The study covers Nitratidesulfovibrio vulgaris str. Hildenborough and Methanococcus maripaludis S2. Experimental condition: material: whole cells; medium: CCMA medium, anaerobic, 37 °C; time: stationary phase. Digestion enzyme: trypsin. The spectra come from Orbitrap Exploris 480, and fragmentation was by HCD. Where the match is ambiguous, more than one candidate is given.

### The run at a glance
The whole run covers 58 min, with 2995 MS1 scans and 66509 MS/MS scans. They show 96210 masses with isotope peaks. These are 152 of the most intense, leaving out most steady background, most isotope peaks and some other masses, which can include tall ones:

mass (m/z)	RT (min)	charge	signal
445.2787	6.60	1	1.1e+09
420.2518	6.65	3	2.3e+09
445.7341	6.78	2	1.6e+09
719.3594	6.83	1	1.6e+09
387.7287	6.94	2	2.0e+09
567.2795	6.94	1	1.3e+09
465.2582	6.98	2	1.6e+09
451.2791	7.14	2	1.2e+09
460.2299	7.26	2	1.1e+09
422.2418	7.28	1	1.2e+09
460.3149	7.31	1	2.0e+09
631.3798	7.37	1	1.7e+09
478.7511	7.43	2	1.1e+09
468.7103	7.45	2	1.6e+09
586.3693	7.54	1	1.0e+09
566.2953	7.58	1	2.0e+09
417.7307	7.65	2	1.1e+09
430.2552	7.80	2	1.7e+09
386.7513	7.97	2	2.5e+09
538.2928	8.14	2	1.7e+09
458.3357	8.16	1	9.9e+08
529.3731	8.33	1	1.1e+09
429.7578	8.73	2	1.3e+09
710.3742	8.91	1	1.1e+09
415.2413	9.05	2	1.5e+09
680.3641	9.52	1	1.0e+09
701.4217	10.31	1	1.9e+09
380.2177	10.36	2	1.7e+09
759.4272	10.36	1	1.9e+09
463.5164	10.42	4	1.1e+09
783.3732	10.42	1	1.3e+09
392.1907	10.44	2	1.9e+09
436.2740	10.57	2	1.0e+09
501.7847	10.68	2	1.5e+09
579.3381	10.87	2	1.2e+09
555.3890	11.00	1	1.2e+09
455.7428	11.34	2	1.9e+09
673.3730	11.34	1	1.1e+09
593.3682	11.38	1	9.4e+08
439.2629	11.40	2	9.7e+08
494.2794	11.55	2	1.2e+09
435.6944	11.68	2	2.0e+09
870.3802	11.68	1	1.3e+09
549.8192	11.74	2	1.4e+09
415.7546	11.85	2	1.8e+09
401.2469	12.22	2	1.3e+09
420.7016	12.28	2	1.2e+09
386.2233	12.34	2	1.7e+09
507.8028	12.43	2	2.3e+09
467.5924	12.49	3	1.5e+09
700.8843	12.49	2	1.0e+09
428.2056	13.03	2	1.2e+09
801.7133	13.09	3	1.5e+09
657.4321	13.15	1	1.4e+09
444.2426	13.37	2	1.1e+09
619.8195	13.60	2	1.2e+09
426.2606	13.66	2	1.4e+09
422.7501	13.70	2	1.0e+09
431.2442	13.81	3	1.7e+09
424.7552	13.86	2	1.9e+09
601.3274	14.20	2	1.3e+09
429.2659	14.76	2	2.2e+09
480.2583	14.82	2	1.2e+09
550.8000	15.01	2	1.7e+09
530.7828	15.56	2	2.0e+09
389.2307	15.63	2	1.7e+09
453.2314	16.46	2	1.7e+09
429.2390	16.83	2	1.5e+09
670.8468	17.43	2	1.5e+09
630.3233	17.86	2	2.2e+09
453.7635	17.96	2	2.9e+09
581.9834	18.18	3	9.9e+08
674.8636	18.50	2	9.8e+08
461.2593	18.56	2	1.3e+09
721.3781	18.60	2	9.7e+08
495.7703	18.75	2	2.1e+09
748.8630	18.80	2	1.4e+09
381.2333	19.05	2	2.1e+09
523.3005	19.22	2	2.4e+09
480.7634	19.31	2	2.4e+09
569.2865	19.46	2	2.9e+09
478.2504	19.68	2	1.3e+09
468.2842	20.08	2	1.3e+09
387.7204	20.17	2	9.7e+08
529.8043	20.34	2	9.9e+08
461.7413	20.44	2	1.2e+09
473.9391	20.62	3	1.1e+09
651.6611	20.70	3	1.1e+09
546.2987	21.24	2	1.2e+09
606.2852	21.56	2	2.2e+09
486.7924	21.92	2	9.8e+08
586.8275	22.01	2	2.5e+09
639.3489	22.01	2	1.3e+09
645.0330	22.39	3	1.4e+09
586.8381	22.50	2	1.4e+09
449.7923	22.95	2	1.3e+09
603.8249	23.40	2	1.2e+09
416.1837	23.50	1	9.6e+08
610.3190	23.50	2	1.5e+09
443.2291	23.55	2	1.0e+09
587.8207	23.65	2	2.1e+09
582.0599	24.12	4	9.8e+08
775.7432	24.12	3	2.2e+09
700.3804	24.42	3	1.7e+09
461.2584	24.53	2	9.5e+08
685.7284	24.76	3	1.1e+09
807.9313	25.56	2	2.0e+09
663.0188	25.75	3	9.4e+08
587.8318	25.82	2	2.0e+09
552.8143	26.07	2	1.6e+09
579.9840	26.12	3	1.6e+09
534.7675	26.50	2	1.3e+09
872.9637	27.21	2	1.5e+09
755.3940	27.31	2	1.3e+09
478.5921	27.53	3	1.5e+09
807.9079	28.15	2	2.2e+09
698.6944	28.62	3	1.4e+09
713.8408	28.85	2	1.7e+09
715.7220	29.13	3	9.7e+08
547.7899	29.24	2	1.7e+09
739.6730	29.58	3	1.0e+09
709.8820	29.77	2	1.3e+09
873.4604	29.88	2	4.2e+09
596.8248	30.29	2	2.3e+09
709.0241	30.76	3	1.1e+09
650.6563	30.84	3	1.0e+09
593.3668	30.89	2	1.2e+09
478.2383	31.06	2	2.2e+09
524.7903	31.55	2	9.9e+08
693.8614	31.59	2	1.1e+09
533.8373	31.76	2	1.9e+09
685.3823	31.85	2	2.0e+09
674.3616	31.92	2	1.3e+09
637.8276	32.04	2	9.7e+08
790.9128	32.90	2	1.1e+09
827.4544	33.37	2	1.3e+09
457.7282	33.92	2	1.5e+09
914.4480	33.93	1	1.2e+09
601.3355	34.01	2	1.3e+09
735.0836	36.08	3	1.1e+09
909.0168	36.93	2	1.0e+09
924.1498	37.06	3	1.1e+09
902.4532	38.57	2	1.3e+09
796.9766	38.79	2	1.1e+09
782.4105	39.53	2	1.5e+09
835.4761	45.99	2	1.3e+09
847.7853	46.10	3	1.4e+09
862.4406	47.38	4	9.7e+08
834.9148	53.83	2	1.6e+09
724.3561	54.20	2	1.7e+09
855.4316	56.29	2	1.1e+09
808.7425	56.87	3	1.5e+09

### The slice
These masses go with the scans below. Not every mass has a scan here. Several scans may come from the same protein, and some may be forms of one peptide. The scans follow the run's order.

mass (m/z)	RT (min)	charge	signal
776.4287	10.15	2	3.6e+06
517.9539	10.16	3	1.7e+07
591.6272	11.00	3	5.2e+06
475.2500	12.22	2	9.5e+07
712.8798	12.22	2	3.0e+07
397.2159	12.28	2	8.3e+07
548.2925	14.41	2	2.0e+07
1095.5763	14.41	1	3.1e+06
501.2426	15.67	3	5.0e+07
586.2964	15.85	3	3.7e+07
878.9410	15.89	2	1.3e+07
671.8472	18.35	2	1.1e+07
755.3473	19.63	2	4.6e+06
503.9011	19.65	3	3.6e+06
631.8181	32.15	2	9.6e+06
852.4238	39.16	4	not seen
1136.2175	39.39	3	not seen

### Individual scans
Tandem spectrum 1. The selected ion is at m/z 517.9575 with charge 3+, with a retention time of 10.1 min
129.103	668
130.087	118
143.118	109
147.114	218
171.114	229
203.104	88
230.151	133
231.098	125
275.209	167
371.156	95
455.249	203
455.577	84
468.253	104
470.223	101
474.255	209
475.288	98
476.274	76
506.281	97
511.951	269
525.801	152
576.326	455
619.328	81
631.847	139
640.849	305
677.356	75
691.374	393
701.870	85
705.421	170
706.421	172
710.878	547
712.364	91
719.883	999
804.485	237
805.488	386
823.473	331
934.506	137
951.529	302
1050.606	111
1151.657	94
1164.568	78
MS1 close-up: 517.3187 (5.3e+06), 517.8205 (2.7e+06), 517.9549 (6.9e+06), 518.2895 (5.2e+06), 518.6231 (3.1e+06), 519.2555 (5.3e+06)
Matched peaks: [(129.103, "y1-18"), (130.087, "y1-17"), (143.118, "a2"), (147.114, "y1"), (171.114, "b2"), (203.104, "internal-TE-28"), (231.098, "internal-TE"), (275.209, "y2"), (475.288, "y4"), (476.274, "y8^2"), (511.951, "parent-18^3"), (525.801, "y9^2"), (576.326, "y10^2"), (631.847, "y11-18^2"), (640.849, "y11^2"), (691.374, "y12^2"), (710.878, "y13-18^2"), (719.883, "y13^2"), (823.473, "y7"), (934.506, "y8-17"), (951.529, "y8"), (1050.606, "y9"), (1151.657, "y10")]
Leading candidate: LGTETVQGYKAEKK
Assignment confidence: strong, 90%

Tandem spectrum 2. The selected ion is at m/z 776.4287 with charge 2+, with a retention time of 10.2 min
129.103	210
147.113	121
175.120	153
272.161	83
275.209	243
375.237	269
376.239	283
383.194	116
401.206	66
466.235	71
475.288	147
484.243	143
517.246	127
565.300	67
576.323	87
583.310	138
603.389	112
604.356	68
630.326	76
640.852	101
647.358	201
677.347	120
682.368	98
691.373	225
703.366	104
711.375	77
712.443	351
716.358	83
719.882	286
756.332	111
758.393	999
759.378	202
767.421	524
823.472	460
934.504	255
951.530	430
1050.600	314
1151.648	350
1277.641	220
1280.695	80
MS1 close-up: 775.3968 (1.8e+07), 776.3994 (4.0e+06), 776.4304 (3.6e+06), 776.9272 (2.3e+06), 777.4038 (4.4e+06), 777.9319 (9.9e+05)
Same neutral mass as scan 1, in a different charge state and at about the same time. Recurring here: scan 1's y7, y8, y9, y10, y10^2, y11^2, y12^2 and y13^2.
Matched peaks: [(129.103, "y1-18"), (147.113, "y1"), (272.161, "b3"), (275.209, "y2"), (383.194, "b4-18"), (401.206, "b4"), (475.288, "y4"), (484.243, "b5-18"), (576.323, "y10^2"), (583.310, "b6-18"), (603.389, "y5"), (630.326, "b12-18^2"), (640.852, "y11^2"), (682.368, "y12-18^2"), (691.373, "y12^2"), (703.366, "b13^2"), (711.375, "b7-18"), (719.882, "y13^2"), (767.421, "parent-18^2"), (823.472, "y7"), (934.504, "y8-17"), (951.530, "y8"), (1050.600, "y9"), (1151.648, "y10"), (1277.641, "b12"), (1280.695, "y11")]
Leading candidate: LGTETVQGYKAEKK
Assignment confidence: very strong, 99%

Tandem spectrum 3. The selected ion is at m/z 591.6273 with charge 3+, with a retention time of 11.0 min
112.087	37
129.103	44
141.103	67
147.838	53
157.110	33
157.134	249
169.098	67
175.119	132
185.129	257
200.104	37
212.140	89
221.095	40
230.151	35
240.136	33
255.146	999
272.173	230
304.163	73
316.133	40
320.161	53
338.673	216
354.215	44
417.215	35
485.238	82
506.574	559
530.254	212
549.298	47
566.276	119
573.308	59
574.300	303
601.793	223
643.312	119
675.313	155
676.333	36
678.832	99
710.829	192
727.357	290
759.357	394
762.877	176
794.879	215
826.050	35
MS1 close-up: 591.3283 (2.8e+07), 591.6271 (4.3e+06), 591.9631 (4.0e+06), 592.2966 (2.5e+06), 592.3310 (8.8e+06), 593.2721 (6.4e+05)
Matched peaks: [(112.087, "immonium R-17"), (157.110, "y1-18"), (157.134, "a2"), (175.119, "y1"), (185.129, "b2"), (240.136, "internal-APA"), (304.163, "y2"), (316.133, "internal-PAM(+15.99)"), (338.673, "y5^2"), (506.574, "y14^3"), (530.254, "y15^3"), (566.276, "y10^2"), (601.793, "y11^2"), (643.312, "y12-64^2"), (675.313, "y12^2"), (676.333, "y5"), (678.832, "y13-64^2"), (710.829, "y13^2"), (727.357, "y14-64^2"), (759.357, "y14^2"), (762.877, "y15-64^2"), (794.879, "y15^2")]
Leading candidate: AIAPAM(+15.99)AAATPDSREER
Assignment confidence: very strong, 99%

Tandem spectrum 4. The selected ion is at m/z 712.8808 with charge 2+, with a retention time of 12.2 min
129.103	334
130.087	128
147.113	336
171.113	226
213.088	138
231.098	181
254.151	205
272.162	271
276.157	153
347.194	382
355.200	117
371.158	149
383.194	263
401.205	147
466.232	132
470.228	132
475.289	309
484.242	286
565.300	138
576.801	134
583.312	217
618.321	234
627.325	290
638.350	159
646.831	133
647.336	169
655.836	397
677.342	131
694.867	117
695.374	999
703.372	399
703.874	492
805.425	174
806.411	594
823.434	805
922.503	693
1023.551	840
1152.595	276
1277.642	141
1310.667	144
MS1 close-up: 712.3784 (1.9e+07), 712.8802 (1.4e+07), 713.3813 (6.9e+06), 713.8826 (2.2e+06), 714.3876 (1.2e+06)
Matched peaks: [(129.103, "y1-18"), (130.087, "y1-17"), (147.113, "y1"), (171.113, "b2"), (213.088, "internal-TE-18"), (231.098, "internal-TE"), (254.151, "b3-18"), (272.162, "b3"), (276.157, "y2"), (347.194, "y3"), (383.194, "b4-18"), (401.205, "b4"), (475.289, "y4"), (484.242, "b5-18"), (576.801, "y10^2"), (583.312, "b6-18"), (618.321, "y11-18^2"), (627.325, "y11^2"), (638.350, "y5"), (646.831, "y12-18^2"), (647.336, "y12-18^2 isotope"), (655.836, "y12^2"), (695.374, "y6"), (703.372, "parent-18^2"), (703.874, "parent-18^2 isotope"), (805.425, "y7-18"), (806.411, "y7-17"), (823.434, "y7"), (922.503, "y8"), (1023.551, "y9"), (1152.595, "y10"), (1277.642, "b12"), (1310.667, "y12")]
Leading candidate: LGTETVQGYKAEK picked at isotope +1
Assignment confidence: very strong, 99%

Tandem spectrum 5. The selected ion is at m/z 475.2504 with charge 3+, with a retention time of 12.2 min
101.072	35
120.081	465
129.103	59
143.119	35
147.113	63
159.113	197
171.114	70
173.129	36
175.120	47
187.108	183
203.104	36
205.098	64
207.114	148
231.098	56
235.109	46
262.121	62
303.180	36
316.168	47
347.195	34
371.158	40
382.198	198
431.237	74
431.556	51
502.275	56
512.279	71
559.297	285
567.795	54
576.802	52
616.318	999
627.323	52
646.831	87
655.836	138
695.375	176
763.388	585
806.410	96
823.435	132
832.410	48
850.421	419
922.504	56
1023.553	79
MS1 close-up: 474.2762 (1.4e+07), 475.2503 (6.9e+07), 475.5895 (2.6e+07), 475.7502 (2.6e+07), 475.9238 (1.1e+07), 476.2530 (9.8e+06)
Relative to scan 2, this peptide measures about 128.11 Da lighter. Recurring here: scan 2's y1. Shifted by that mass, divided by the ion's charge: scan 2's y7 to 695.375 (y6 here), y8 to 823.435 (y7 here), y9 to 922.504 (y8 here), y10 to 1023.553 (y9 here), y10^2 to 512.279 (y9^2 here).
Matched peaks: [(101.072, "immonium Q"), (129.103, "y1-18"), (143.119, "a2"), (147.113, "y1"), (171.114, "b2"), (347.195, "y3"), (512.279, "y9^2"), (567.795, "y10-18^2"), (576.802, "y10^2"), (627.323, "y11^2"), (646.831, "y12-18^2"), (655.836, "y12^2"), (695.375, "y6"), (806.410, "y7-17"), (823.435, "y7"), (922.504, "y8"), (1023.553, "y9")]
Leading candidate: LGTETVQGYKAEK
Assignment confidence: strong, 90%
Apparently also in the isolation window: VSFGGAQQR/2 at m/z 475.25, with y1 175.120, b2 187.108, y2 303.180, y3 431.237, y4 502.275, y5 559.297, y6 616.318, y7 763.388, y8 850.421

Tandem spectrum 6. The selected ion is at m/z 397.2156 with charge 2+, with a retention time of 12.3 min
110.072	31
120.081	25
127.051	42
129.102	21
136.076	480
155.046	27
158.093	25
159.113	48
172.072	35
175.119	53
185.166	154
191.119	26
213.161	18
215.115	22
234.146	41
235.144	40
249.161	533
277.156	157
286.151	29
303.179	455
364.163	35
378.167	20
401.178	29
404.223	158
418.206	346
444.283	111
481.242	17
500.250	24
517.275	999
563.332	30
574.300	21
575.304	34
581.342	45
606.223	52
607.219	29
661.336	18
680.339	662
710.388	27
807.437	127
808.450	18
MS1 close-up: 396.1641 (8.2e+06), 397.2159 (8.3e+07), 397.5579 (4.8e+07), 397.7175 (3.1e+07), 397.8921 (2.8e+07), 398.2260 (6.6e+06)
Matched peaks: [(136.076, "immonium Y"), (158.093, "y1-17"), (175.119, "y1"), (215.115, "y2-17"), (249.161, "a2"), (277.156, "b2"), (286.151, "y3-17"), (303.179, "y3"), (378.167, "internal-YVD"), (401.178, "y4-17"), (418.206, "y4"), (500.250, "y5-17"), (517.275, "y5"), (680.339, "y6")]
Leading candidate: IYVDAGR
Assignment confidence: very strong, 99%
Apparently also in the isolation window: VIGNPEHPLSK/3 at m/z 397.56, with b2 213.161, y2 234.146, y4 444.283, y5 581.342, y6 710.388, y7 807.437

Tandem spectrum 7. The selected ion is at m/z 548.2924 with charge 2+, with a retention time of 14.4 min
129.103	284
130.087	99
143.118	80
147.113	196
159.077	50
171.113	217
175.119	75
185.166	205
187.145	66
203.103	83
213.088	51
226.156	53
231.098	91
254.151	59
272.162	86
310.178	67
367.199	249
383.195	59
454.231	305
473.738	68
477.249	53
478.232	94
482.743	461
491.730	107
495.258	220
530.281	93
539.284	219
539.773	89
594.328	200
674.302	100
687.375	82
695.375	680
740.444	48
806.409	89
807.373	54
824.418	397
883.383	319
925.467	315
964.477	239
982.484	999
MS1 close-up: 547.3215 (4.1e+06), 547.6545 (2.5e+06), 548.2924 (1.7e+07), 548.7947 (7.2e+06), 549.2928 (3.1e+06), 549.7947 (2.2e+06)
Relative to scan 2, the neutral mass is about 456.27 Da lighter. Recurring here: scan 2's b3 and y1. Moved by the same mass: that scan's y7 to 367.199 (y3 here), y8 to 495.258 (y4 here), y9 to 594.328 (y5 here), y10 to 695.375 (y6 here), y11 to 824.418 (y7 here).
Matched peaks: [(129.103, "y1-18"), (130.087, "y1-17"), (143.118, "a2"), (147.113, "y1"), (159.077, "internal-GT"), (171.113, "b2"), (203.103, "internal-TE-28"), (213.088, "internal-TE-18"), (231.098, "internal-TE"), (254.151, "b3-18"), (272.162, "b3"), (310.178, "y2"), (367.199, "y3"), (383.195, "b4-18"), (454.231, "y8-18^2"), (477.249, "y4-18"), (478.232, "y4-17"), (482.743, "y9-18^2"), (495.258, "y4"), (539.284, "parent-18^2"), (539.773, "parent-17^2"), (594.328, "y5"), (695.375, "y6"), (806.409, "y7-18"), (824.418, "y7"), (925.467, "y8"), (964.477, "y9-18"), (982.484, "y9")]
Leading candidate: LGTETVQGYK
Assignment confidence: very strong, 99%

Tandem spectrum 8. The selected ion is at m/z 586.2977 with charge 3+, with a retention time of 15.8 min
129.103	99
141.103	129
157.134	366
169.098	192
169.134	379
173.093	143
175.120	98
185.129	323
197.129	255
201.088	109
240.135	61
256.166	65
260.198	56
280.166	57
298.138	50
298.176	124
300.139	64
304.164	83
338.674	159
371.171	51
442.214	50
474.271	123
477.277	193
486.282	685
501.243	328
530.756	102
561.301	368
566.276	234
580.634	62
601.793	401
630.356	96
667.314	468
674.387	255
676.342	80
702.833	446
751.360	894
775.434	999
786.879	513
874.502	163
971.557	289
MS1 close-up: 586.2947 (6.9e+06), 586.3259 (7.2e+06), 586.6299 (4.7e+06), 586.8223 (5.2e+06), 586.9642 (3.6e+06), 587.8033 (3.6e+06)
Relative to scan 3, this peptide measures about 15.99 Da lighter. Recurring here: scan 3's b2, y1, y2, y5, y5^2, y10^2 and y11^2. Moved by the same mass, divided by the ion's charge: scan 3's y12^2 to 667.314, y13^2 to 702.833, y14^2 to 751.360, y14^3 to 501.243, y15^2 to 786.879.
Matched peaks: [(141.103, "internal-AP-28"), (157.134, "a2"), (169.098, "internal-AP"), (173.093, "internal-AT"), (175.120, "y1"), (185.129, "b2"), (240.135, "internal-APA"), (256.166, "b3"), (300.139, "internal-PAM"), (304.164, "y2"), (338.674, "y5^2"), (442.214, "internal-PAMAA"), (501.243, "y14^3"), (530.756, "y9^2"), (566.276, "y10^2"), (601.793, "y11^2"), (667.314, "y12^2"), (676.342, "y5"), (702.833, "y13^2"), (751.360, "y14^2"), (786.879, "y15^2")]
Leading candidate: AIAPAMAAATPDSREER
Assignment confidence: very strong, 99%
Apparently also in the isolation window: AEPVTISPTTR/2 at m/z 586.32, with b2 201.088, y4 474.271, y5 561.301, y6 674.387, y7 775.434, y8 874.502, y9 971.557

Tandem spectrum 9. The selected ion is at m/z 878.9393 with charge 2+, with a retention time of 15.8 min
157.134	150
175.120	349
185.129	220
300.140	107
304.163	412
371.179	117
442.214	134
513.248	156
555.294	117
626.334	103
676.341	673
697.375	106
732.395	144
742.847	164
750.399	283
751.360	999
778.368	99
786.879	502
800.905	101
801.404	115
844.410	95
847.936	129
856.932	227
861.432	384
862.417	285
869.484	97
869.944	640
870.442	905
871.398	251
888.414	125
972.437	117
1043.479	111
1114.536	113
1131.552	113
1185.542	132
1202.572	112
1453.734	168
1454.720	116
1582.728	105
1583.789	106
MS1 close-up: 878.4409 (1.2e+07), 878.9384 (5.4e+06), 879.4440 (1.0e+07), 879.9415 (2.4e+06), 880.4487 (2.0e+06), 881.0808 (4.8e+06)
Same neutral mass as scan 8, in a different charge state and at about the same time. Shared peaks include that scan's b2, y1, y2, y5, y14^2 and y15^2.
Matched peaks: [(157.134, "a2"), (175.120, "y1"), (185.129, "b2"), (300.140, "internal-PAM"), (304.163, "y2"), (371.179, "internal-APAM"), (442.214, "internal-PAMAA"), (513.248, "internal-PAMAAA"), (555.294, "b6"), (626.334, "b7"), (676.341, "y5"), (697.375, "b8"), (742.847, "y14-17^2"), (750.399, "b9-18"), (751.360, "y14^2"), (778.368, "y15-17^2"), (786.879, "y15^2"), (869.944, "parent-18^2"), (870.442, "parent-18^2 isotope"), (871.398, "y7-17"), (888.414, "y7"), (972.437, "y8-17"), (1043.479, "y9-17"), (1131.552, "y10"), (1185.542, "y11-17"), (1202.572, "y11"), (1453.734, "b15"), (1582.728, "b16")]
Leading candidate: AIAPAMAAATPDSREER
Assignment confidence: very strong, 99%

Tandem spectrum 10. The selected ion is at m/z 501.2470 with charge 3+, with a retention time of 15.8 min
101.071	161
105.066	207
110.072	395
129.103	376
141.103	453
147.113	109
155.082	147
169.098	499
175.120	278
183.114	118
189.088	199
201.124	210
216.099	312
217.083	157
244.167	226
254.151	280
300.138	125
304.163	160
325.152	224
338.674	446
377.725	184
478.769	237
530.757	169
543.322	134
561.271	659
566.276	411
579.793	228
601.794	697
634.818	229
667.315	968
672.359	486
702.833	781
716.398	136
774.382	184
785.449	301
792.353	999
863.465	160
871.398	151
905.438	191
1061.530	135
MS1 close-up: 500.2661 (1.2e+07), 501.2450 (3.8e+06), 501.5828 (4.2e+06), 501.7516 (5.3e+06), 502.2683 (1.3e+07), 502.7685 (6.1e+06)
Against scan 8, the neutral mass is about 255.15 Da lighter. The peaks in common include that scan's y1, y2, y5^2, y9^2, y10^2, y11^2, y12^2 and y13^2.
Matched peaks: [(141.103, "a2"), (169.098, "b2"), (175.120, "y1"), (300.138, "b3"), (304.163, "y2"), (338.674, "y5^2"), (530.757, "y9^2"), (566.276, "y10^2"), (601.794, "y11^2"), (667.315, "y12^2"), (702.833, "y13^2"), (871.398, "y7-17")]
Leading candidate: PAMAAATPDSREER
Assignment confidence: very strong, 99%

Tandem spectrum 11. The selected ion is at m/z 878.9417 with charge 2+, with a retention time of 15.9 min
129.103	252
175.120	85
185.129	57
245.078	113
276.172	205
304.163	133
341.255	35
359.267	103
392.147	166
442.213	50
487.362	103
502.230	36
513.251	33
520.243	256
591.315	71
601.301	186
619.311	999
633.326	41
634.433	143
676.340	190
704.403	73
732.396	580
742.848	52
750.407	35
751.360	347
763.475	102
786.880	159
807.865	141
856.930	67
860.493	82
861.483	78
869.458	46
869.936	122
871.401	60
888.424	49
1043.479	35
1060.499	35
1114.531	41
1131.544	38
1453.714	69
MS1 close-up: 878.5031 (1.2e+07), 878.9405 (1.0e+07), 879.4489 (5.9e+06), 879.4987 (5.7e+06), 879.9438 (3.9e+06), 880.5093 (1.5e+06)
Same neutral mass as scan 8, in a different charge state and at about the same time. Recurring here: scan 8's b2, y1, y2, y5, y14^2 and y15^2.
Matched peaks: [(175.120, "y1"), (185.129, "b2"), (304.163, "y2"), (442.213, "internal-PAMAA"), (502.230, "internal-SREE"), (513.251, "internal-PAMAAA"), (676.340, "y5"), (742.848, "y14-17^2"), (750.407, "b9-18"), (751.360, "y14^2"), (786.880, "y15^2"), (869.458, "b10"), (869.936, "parent-18^2"), (871.401, "y7-17"), (888.424, "y7"), (1043.479, "y9-17"), (1060.499, "y9"), (1131.544, "y10"), (1453.714, "b15")]
Leading candidate: AIAPAMAAATPDSREER
Assignment confidence: very strong, 98%

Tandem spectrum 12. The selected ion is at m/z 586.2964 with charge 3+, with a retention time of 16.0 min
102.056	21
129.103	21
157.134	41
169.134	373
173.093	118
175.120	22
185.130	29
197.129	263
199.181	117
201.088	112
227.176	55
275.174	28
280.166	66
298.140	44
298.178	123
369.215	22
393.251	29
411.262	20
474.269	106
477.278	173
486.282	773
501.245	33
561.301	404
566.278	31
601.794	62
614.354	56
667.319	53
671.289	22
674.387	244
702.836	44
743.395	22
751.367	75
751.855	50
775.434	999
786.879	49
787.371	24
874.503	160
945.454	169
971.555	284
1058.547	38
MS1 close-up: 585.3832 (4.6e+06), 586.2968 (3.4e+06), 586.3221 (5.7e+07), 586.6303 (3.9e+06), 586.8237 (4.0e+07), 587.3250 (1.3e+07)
The same neutral mass as scan 11, in a different charge state and at about the same time. Shared peaks include that scan's b2, y1, y14^2 and y15^2.
Matched peaks: [(102.056, "immonium E"), (157.134, "a2"), (175.120, "y1"), (185.130, "b2"), (501.245, "y14^3"), (566.278, "y10^2"), (601.794, "y11^2"), (667.319, "y12^2"), (702.836, "y13^2"), (751.367, "y14^2"), (786.879, "y15^2")]
Leading candidate: AIAPAMAAATPDSREER
Assignment confidence: strong, 90%
Apparently also in the isolation window: AEPVTISPTTR/2 at m/z 586.32, with b2 201.088, b3 298.140, y4 474.269, y5 561.301, y6 674.387, y7 775.434, y8 874.503, y9 971.555

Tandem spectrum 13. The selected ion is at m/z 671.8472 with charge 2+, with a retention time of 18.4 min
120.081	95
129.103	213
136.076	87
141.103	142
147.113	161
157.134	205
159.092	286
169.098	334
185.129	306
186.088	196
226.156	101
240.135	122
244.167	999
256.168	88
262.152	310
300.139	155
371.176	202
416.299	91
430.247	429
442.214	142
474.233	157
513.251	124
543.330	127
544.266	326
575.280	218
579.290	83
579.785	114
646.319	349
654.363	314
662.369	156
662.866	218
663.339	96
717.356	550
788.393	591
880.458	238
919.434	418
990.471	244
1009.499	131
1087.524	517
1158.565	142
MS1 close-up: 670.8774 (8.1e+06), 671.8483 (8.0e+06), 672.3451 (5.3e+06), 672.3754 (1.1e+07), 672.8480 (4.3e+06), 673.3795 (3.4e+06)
Relative to scan 9, the neutral mass is about 414.18 Da lighter. The peaks in common include that scan's b2. Shifted by that mass, divided by the ion's charge: that scan's y5 to 262.152 (y2 here), y7 to 474.233 (y4 here), y10 to 717.356 (y7 here), y11 to 788.393 (y8 here), y14^2 to 544.266 (y11^2 here).
Matched peaks: [(141.103, "internal-AP-28"), (157.134, "a2"), (169.098, "internal-AP"), (185.129, "b2"), (240.135, "internal-APA"), (256.168, "b3"), (262.152, "y2"), (300.139, "internal-PAM"), (371.176, "internal-APAM"), (442.214, "internal-PAMAA"), (474.233, "y4"), (513.251, "internal-PAMAAA"), (544.266, "y11^2"), (575.280, "y5"), (579.785, "y12^2"), (646.319, "y6"), (663.339, "parent-17^2"), (717.356, "y7"), (788.393, "y8"), (919.434, "y9"), (990.471, "y10"), (1087.524, "y11"), (1158.565, "y12")]
Leading candidate: AIAPAMAAATPDSR
Assignment confidence: very strong, 99%

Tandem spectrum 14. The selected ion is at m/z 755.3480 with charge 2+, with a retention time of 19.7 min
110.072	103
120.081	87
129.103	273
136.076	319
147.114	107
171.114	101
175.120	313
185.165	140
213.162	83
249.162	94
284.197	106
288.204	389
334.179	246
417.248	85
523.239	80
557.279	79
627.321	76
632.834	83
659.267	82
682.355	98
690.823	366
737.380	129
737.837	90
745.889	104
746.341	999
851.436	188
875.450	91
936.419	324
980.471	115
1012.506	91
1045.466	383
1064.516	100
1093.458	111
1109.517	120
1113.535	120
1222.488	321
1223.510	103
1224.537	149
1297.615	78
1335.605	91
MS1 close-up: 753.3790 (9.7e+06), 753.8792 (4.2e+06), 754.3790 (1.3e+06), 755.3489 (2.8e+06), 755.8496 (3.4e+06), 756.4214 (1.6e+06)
Matched peaks: [(120.081, "immonium F"), (175.120, "y1"), (288.204, "y2"), (417.248, "y3"), (659.267, "b5"), (690.823, "y11^2"), (746.341, "parent-18^2"), (851.436, "y7"), (980.471, "y8"), (1093.458, "b9"), (1109.517, "y9"), (1222.488, "b10"), (1224.537, "y10")]
Leading candidate: ERDEEGFTEELR
Assignment confidence: very strong, 99%

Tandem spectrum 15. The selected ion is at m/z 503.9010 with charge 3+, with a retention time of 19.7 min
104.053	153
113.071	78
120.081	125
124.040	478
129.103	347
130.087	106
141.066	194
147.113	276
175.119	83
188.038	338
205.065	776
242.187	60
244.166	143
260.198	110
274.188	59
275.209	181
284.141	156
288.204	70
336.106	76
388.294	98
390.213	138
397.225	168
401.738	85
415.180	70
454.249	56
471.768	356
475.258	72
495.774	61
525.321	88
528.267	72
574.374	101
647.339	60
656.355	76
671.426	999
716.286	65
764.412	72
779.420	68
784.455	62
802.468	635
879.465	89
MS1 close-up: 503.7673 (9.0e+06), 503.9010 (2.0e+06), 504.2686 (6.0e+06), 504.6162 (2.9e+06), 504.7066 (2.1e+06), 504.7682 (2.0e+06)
Matched peaks: [(120.081, "immonium F"), (175.119, "y1"), (288.204, "y2"), (647.339, "y5"), (716.286, "b6")]
Leading candidate: ERDEEGFTEELR
Assignment confidence: strong, 90%
Apparently also in the isolation window: GM(+15.99)MPWLKK/2 at m/z 503.77, with y1 147.113, b2 205.065, y2 275.209, b3 336.106, y3 388.294, y4 574.374, y5 671.426, y6 802.468

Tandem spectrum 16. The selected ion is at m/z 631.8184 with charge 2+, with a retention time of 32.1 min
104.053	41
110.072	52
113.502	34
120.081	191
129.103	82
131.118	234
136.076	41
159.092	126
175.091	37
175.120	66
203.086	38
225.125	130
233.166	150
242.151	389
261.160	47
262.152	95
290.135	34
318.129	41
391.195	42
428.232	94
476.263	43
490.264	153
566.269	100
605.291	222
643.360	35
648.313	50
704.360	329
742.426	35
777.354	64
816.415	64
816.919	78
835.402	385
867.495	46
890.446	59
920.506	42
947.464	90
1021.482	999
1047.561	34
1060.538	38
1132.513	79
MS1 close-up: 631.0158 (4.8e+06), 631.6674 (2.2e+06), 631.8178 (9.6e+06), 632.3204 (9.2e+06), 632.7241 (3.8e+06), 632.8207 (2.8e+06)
Matched peaks: [(104.053, "immonium M"), (159.092, "immonium W"), (175.120, "y1"), (225.125, "b2-17"), (242.151, "b2"), (262.152, "y2"), (290.135, "internal-WM-28"), (318.129, "internal-WM"), (391.195, "y3"), (428.232, "b3"), (490.264, "y4"), (566.269, "y9-18^2"), (605.291, "y5"), (704.360, "y6"), (835.402, "y7"), (1021.482, "y8"), (1132.513, "y9-17")]
Leading candidate: LQWMVDVESR
Assignment confidence: very strong, 99%

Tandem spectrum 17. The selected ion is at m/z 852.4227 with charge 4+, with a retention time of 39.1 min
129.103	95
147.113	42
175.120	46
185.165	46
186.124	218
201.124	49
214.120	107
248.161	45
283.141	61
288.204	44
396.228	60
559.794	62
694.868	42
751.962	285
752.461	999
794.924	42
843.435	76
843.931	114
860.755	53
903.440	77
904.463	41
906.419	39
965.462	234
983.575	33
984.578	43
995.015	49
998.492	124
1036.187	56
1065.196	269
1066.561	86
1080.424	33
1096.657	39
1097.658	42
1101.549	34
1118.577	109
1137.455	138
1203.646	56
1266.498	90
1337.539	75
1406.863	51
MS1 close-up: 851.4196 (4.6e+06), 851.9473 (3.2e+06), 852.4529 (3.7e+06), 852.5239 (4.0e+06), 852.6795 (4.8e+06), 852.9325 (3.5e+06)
Matched peaks: [(175.120, "y1"), (186.124, "a2"), (214.120, "b2"), (283.141, "b3-18"), (288.204, "y2"), (396.228, "b4-18"), (860.755, "y21^3"), (903.440, "y22^3"), (965.462, "y23^3"), (995.015, "y16^2"), (998.492, "y24^3"), (1036.187, "y25^3"), (1065.196, "y26^3")]
Leading candidate: NVSLVWQAEEFDIPLRERDEEGFTEELR
Assignment confidence: strong, 90%

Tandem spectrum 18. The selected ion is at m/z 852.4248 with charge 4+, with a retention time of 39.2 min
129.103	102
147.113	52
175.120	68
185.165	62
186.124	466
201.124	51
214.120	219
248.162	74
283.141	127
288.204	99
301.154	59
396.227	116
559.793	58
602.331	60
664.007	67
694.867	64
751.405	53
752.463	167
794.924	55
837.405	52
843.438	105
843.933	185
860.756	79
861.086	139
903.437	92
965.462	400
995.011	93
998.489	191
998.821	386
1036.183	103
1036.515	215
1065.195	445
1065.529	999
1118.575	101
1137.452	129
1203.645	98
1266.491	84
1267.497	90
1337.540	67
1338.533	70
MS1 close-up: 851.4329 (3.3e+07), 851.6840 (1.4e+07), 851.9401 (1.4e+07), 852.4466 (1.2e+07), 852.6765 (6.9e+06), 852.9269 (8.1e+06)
Same precursor as scan 17 and at about the same time. The peaks in common include that scan's y2, y16^2, y21^3, y22^3, y23^3, y24^3, y25^3 and y26^3.
Matched peaks: [(175.120, "y1"), (186.124, "a2"), (201.124, "internal-SL"), (214.120, "b2"), (283.141, "b3-18"), (288.204, "y2"), (301.154, "b3"), (396.227, "b4-18"), (860.756, "y21^3"), (861.086, "y21^3 isotope"), (903.437, "y22^3"), (965.462, "y23^3"), (995.011, "y16^2"), (998.489, "y24^3"), (998.821, "y24^3 isotope"), (1036.183, "y25^3"), (1036.515, "y25^3 isotope"), (1065.195, "y26^3"), (1065.529, "y26^3 isotope")]
Leading candidate: NVSLVWQAEEFDIPLRERDEEGFTEELR
Assignment confidence: strong, 90%

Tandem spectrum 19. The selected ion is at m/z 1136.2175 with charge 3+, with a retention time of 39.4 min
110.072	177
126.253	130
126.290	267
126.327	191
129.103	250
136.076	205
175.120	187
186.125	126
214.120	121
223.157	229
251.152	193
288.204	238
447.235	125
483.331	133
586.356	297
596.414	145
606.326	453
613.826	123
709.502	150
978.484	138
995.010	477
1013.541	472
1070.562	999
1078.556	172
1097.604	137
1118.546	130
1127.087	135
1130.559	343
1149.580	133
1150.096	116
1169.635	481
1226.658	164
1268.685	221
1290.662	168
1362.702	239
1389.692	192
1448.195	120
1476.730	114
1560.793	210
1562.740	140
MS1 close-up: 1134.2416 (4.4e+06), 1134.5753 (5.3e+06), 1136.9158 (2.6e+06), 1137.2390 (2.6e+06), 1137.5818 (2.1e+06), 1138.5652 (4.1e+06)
Same neutral mass as scan 17, at another charge and at about the same time. Recurring here: scan 17's b2, y1, y2 and y16^2.
Matched peaks: [(175.120, "y1"), (186.125, "a2"), (214.120, "b2"), (288.204, "y2"), (995.010, "y16^2"), (1130.559, "parent-17^3"), (1149.580, "b19^2")]
Leading candidate: NVSLVWQAEEFDIPLRERDEEGFTEELR
Assignment confidence: weak, 60%

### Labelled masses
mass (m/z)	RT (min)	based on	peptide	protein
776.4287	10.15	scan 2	LGTETVQGYKAEKK	DUF4412 domain-containing protein (A0A0H3AAN7)
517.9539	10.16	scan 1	LGTETVQGYKAEKK	DUF4412 domain-containing protein (A0A0H3AAN7)
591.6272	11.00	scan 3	AIAPAM(+15.99)AAATPDSREER	DUF4412 domain-containing protein (A0A0H3AAN7)
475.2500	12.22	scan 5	LGTETVQGYKAEK	DUF4412 domain-containing protein (A0A0H3AAN7)
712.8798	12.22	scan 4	LGTETVQGYKAEK picked at isotope +1	DUF4412 domain-containing protein (A0A0H3AAN7)
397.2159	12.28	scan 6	IYVDAGR	DUF4412 domain-containing protein (A0A0H3AAN7)
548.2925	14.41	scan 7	LGTETVQGYK	DUF4412 domain-containing protein (A0A0H3AAN7)
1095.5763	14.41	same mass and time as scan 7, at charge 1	LGTETVQGYK	DUF4412 domain-containing protein (A0A0H3AAN7)
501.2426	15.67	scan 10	PAMAAATPDSREER	DUF4412 domain-containing protein (A0A0H3AAN7)
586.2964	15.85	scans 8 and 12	AIAPAMAAATPDSREER	DUF4412 domain-containing protein (A0A0H3AAN7)
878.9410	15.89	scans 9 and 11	AIAPAMAAATPDSREER	DUF4412 domain-containing protein (A0A0H3AAN7)
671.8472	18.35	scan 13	AIAPAMAAATPDSR	DUF4412 domain-containing protein (A0A0H3AAN7)
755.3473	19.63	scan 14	ERDEEGFTEELR	DUF4412 domain-containing protein (A0A0H3AAN7)
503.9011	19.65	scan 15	ERDEEGFTEELR	DUF4412 domain-containing protein (A0A0H3AAN7)
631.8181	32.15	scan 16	LQWMVDVESR	DUF4412 domain-containing protein (A0A0H3AAN7)
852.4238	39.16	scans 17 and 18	NVSLVWQAEEFDIPLRERDEEGFTEELR	DUF4412 domain-containing protein (A0A0H3AAN7)
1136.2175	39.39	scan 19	NVSLVWQAEEFDIPLRERDEEGFTEELR (uncertain)	DUF4412 domain-containing protein (A0A0H3AAN7), if the peptide is right

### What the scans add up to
- Scans 1, 2, 3, 4, 5, 6, 7, 8, 9, 10, 11, 12, 13, 14, 15, 16, 17 and 18: 10 peptides of DUF4412 domain-containing protein (Dvul_2378, A0A0H3AAN7, Nitratidesulfovibrio vulgaris). These scans cover residues 52-58, 82-91, 105-135 and 150-177 of its 252 residues. Scan 19 may belong here too.